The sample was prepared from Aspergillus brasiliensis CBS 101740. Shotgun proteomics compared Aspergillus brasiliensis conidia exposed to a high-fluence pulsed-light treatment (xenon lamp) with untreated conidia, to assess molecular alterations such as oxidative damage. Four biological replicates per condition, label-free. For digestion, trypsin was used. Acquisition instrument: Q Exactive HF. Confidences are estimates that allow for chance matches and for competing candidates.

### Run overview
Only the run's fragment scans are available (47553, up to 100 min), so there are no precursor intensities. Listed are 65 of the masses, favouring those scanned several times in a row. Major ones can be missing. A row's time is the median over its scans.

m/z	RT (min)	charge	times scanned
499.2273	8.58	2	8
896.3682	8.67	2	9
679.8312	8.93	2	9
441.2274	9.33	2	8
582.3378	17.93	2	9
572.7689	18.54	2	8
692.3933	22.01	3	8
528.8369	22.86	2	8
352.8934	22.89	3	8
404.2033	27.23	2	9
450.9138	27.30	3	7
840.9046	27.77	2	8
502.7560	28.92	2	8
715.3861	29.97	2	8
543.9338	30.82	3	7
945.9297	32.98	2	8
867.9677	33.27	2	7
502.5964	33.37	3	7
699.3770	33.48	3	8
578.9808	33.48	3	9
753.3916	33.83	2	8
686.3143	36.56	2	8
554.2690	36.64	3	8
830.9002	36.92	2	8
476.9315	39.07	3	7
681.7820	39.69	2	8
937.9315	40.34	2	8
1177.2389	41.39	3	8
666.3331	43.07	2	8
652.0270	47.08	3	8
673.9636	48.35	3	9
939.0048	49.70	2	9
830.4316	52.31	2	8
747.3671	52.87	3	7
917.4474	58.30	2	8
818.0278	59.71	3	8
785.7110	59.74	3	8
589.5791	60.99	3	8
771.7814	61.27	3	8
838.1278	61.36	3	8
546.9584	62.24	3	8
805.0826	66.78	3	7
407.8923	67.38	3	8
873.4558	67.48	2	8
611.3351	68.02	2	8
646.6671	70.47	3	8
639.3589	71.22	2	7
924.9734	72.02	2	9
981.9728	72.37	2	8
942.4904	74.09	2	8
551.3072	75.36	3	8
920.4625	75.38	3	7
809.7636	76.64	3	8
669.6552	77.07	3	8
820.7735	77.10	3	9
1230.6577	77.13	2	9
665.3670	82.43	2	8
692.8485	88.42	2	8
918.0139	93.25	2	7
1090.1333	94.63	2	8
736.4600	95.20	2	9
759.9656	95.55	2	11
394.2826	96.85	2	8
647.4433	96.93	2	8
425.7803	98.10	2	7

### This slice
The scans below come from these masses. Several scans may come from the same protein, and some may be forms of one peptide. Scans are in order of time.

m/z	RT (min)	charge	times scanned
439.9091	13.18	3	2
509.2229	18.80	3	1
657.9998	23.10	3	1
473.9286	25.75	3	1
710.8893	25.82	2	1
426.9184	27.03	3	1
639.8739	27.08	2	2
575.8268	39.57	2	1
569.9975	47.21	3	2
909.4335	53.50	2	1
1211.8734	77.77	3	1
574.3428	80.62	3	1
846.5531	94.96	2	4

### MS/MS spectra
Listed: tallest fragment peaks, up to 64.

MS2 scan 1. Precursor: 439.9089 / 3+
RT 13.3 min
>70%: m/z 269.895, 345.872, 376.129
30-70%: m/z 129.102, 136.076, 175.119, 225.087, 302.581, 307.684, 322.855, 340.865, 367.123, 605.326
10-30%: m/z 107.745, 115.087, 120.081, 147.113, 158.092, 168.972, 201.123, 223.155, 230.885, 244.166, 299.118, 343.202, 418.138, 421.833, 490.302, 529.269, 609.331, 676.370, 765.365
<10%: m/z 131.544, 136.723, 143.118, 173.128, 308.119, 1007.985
Explained peaks: {"175.119": "y(1) +R", "490.302": "y(4) +TTL", "605.326": "y(5) +D", "676.370": "y(6) +A", "529.269": "b(4)", "158.092": "y(1)-NH3"}
Proposed peptide: RKDELADTTLR, probability 0.90
From: Uncharacterized protein (ASPBRDRAFT_58241, A0A1L9U9G7)

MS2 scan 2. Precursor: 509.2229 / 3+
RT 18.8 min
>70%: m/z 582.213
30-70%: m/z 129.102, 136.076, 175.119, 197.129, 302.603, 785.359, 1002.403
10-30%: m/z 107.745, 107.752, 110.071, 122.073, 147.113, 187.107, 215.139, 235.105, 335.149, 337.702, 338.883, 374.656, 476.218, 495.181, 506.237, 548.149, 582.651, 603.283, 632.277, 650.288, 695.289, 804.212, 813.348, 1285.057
Explained peaks: {"175.119": "y(1) +R", "335.149": "y(2) +C[Carbamidomethyl]", "495.181": "y(3) +C[Carbamidomethyl]", "582.213": "y(4) +S", "695.289": "y(5) +L", "1002.403": "y(8) +SGY", "506.237": "b(5)-H2O", "650.288": "b(7)-H2O", "813.348": "b(8)-H2O", "215.139": "a(2)", "110.071": "H immonium", "136.076": "Y immonium"}
Proposed peptide: ELSGHSGYLSC[Carbamidomethyl]C[Carbamidomethyl]R, probability 0.99
From: Uncharacterized protein (ASPBRDRAFT_58241, A0A1L9U9G7)

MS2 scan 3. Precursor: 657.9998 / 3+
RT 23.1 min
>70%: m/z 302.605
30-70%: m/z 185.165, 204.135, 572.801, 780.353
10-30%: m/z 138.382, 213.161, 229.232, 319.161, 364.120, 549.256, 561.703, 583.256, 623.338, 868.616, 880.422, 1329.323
Explained peaks: {"204.135": "y(2) +GK", "319.161": "y(3) +D", "549.256": "y(5) +TE", "780.353": "y(15)^2", "880.422": "y(17)^2 +SI", "213.161": "b(2) +IV", "185.165": "a(2)"}
Proposed peptide: IVSIC[Carbamidomethyl]GGKDHSVAVTEDGK, probability 0.90
From: RCC1-like domain-containing protein (ASPBRDRAFT_38459, A0A1L9UWJ0)

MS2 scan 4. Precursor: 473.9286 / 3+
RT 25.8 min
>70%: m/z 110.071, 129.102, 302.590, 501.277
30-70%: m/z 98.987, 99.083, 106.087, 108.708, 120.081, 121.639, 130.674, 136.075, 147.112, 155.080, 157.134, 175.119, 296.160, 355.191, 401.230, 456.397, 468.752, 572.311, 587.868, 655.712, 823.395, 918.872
Explained peaks: {"175.119": "y(1) +R", "501.277": "y(4) +PTQ", "572.311": "y(5) +A", "355.191": "y(6)^2 +H", "468.752": "y(8)^2 +IN", "296.160": "b(3)-H2O", "110.071": "H immonium"}
Proposed peptide: EALAVINHAPTQR, probability 0.90
From: RCC1-like domain-containing protein (ASPBRDRAFT_38459, A0A1L9UWJ0)

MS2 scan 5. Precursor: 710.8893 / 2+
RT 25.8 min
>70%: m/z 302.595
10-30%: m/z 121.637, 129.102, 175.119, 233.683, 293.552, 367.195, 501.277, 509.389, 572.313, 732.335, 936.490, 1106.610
Explained peaks: {"175.119": "y(1) +R", "501.277": "y(4) +PTQ", "572.313": "y(5) +A", "936.490": "y(8) +INH", "1106.610": "y(10) +AV", "367.195": "b(4)-H2O"}
Proposed peptide: EALAVINHAPTQR as its M+1 isotope, probability 0.90
From: RCC1-like domain-containing protein (ASPBRDRAFT_38459, A0A1L9UWJ0)

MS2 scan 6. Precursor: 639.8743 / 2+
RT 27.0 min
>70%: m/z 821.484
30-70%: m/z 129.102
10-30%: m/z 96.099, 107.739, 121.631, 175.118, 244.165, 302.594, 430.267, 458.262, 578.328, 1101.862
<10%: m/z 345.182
Explained peaks: {"244.165": "y(2) +PK", "821.484": "y(8)", "345.182": "b(3) +KSE", "458.262": "b(4) +I", "129.102": "y(1)-H2O", "430.267": "a(4)", "578.328": "internal PGPVLN"}
Proposed peptide: KSEIPGPVLNPK, probability 0.90
From: RCC1-like domain-containing protein (ASPBRDRAFT_38459, A0A1L9UWJ0)

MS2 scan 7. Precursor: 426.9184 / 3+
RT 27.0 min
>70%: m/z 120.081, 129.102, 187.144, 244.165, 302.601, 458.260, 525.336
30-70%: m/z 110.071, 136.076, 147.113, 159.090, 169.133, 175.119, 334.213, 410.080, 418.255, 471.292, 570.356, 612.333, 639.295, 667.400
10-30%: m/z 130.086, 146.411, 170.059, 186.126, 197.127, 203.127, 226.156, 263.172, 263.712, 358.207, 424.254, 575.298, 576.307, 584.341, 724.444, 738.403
Explained peaks: {"147.113": "y(1) +K", "244.165": "y(2) +P", "358.207": "y(3) +N", "471.292": "y(4) +L", "570.356": "y(5) +V", "334.213": "y(6)^2 +P", "724.444": "y(7) +G", "458.260": "b(4)", "612.333": "b(6) +PG", "129.102": "y(1)-H2O", "130.086": "y(1)-NH3", "226.156": "y(2)-H2O", "584.341": "a(6)", "424.254": "internal PVLN"}
Proposed peptide: KSEIPGPVLNPK, probability 0.99
From: RCC1-like domain-containing protein (ASPBRDRAFT_38459, A0A1L9UWJ0)

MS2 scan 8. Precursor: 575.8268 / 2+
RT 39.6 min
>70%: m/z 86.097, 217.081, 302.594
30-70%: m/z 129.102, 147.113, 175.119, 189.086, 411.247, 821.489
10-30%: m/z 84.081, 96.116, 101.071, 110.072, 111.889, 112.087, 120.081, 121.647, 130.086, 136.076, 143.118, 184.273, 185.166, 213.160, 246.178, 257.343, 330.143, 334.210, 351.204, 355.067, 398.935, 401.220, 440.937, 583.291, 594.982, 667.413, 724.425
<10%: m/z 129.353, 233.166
Explained peaks: {"147.113": "y(1) +K", "667.413": "y(6)", "334.210": "y(6)^2", "821.489": "y(8) +PG", "411.247": "y(8)^2", "217.081": "b(2) +SE", "129.102": "y(1)-H2O", "130.086": "y(1)-NH3", "189.086": "a(2)", "185.166": "internal VL-CO", "213.160": "internal VL", "351.204": "internal PGPV", "84.081": "K-NH3 immonium", "86.097": "L/I immonium"}
Proposed peptide: SEIPGPVLNPK, probability 0.80
From: RCC1-like domain-containing protein (ASPBRDRAFT_38459, A0A1L9UWJ0), if the peptide is right

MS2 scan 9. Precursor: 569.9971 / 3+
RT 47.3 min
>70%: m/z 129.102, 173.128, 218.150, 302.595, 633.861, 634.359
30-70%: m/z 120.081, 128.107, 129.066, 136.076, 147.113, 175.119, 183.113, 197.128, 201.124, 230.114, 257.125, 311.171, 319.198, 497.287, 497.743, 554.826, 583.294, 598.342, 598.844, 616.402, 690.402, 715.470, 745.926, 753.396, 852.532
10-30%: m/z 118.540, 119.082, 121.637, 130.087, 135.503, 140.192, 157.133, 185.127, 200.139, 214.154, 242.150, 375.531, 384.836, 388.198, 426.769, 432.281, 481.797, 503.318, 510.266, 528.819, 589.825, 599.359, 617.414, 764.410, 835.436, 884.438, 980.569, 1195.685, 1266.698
Explained peaks: {"147.113": "y(1) +K", "218.150": "y(2) +A", "319.198": "y(3) +T", "432.281": "y(4) +L", "503.318": "y(5) +A", "616.402": "y(6) +L", "715.470": "y(7) +V", "852.532": "y(8) +H", "426.769": "y(8)^2", "554.826": "y(11)^2 +GAQ", "1195.685": "y(12) +S", "598.342": "y(12)^2", "633.861": "y(13)^2 +A", "690.402": "y(14)^2 +L", "201.124": "b(2) +VT", "745.926": "b(15)^2", "129.102": "y(1)-H2O", "130.087": "y(1)-NH3", "200.139": "y(2)-H2O", "481.797": "y(9)-H2O^2", "589.825": "y(12)-NH3^2", "183.113": "b(2)-H2O", "311.171": "b(3)-H2O", "173.128": "a(2)", "129.066": "internal GA", "157.133": "internal LA-CO", "185.127": "internal LA", "214.154": "internal QL-CO", "230.114": "internal TQ", "242.150": "internal QL", "257.125": "internal GAQ", "598.844": "y(12)^2 13C", "634.359": "y(13)^2 13C"}
Proposed peptide: VTQLASGAQHVLALTAK, probability 0.99
From: RCC1-like domain-containing protein (ASPBRDRAFT_38459, A0A1L9UWJ0)

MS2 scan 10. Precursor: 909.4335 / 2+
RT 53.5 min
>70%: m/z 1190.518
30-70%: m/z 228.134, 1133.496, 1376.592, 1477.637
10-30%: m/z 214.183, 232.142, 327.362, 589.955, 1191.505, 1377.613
Explained peaks: {"232.142": "y(2) +GR", "1133.496": "y(9)", "1190.518": "y(10) +G", "1376.592": "y(11) +W", "1477.637": "y(12) +T", "228.134": "b(3) +GAV"}
Proposed peptide: GAVLTWGC[Carbamidomethyl]EEQNQLGR, probability 0.90
From: RCC1-like domain-containing protein (ASPBRDRAFT_38459, A0A1L9UWJ0)

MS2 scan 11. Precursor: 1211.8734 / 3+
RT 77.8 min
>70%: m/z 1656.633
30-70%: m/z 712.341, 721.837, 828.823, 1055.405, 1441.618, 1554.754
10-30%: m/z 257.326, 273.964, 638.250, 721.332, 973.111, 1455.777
Explained peaks: {"638.250": "y(5)", "1055.405": "y(10)", "1656.633": "y(16)", "828.823": "y(16)^2", "721.332": "b(14)^2", "1554.754": "b(15) +I", "721.837": "b(14)^2 13C"}
Proposed peptide: AVQTFAGHESDINAIQFFPDGNAFGTGSDDTSC[Carbamidomethyl]R as its M+1 isotope, probability 0.60
From: Uncharacterized protein (ASPBRDRAFT_58241, A0A1L9U9G7), if the peptide is right

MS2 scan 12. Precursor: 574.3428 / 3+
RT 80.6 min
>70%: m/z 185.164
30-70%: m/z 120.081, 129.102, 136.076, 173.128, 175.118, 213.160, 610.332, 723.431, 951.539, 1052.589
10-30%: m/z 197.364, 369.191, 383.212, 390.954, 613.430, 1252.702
Explained peaks: {"175.118": "y(1) +R", "383.212": "y(3) +HA", "610.332": "y(5) +NL", "723.431": "y(6) +L", "951.539": "y(8) +DI", "1052.589": "y(9) +T", "1252.702": "y(11) +SL", "213.160": "b(2) +LV", "185.164": "a(2)"}
Proposed peptide: LVGVVSLTDILNLHAR as its M+1 isotope, probability 0.99
From: Protein SDS23 (ASPBRDRAFT_56470, A0A1L9UGE5)

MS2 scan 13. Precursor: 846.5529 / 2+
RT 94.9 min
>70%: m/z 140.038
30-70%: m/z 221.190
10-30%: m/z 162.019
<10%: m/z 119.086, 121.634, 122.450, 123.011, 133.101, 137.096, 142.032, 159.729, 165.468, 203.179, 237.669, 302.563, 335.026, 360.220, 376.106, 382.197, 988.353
Explained peaks: none
Proposed peptide: no peptide assigned

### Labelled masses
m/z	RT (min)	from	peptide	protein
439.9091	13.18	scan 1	RKDELADTTLR	Uncharacterized protein (A0A1L9U9G7)
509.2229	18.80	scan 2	ELSGHSGYLSC[Carbamidomethyl]C[Carbamidomethyl]R	Uncharacterized protein (A0A1L9U9G7)
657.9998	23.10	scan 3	IVSIC[Carbamidomethyl]GGKDHSVAVTEDGK	RCC1-like domain-containing protein (A0A1L9UWJ0)
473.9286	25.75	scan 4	EALAVINHAPTQR	RCC1-like domain-containing protein (A0A1L9UWJ0)
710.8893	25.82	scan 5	EALAVINHAPTQR as its M+1 isotope	RCC1-like domain-containing protein (A0A1L9UWJ0)
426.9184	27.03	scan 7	KSEIPGPVLNPK	RCC1-like domain-containing protein (A0A1L9UWJ0)
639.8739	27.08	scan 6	KSEIPGPVLNPK	RCC1-like domain-containing protein (A0A1L9UWJ0)
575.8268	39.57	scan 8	SEIPGPVLNPK (uncertain)	RCC1-like domain-containing protein (A0A1L9UWJ0), if the peptide is right
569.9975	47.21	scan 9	VTQLASGAQHVLALTAK	RCC1-like domain-containing protein (A0A1L9UWJ0)
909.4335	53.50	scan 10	GAVLTWGC[Carbamidomethyl]EEQNQLGR	RCC1-like domain-containing protein (A0A1L9UWJ0)
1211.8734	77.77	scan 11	AVQTFAGHESDINAIQFFPDGNAFGTGSDDTSC[Carbamidomethyl]R as its M+1 isotope (uncertain)	Uncharacterized protein (A0A1L9U9G7), if the peptide is right
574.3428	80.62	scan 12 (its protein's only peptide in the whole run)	LVGVVSLTDILNLHAR as its M+1 isotope	Protein SDS23 (A0A1L9UGE5) (rests on one peptide)
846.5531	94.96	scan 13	unknown	-

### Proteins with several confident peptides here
- Scans 1 and 2: 2 peptides of Uncharacterized protein (ASPBRDRAFT_58241, A0A1L9U9G7). These scans cover residues 30-40 and 148-160 of its 352 residues. Scan 11 may belong here too.
- Scans 3, 4, 5, 6, 7, 9 and 10: 5 peptides of RCC1-like domain-containing protein (ASPBRDRAFT_38459, A0A1L9UWJ0). These scans cover residues 73-85, 107-118, 267-299 and 381-399 of its 526 residues. Scan 8 may belong here too.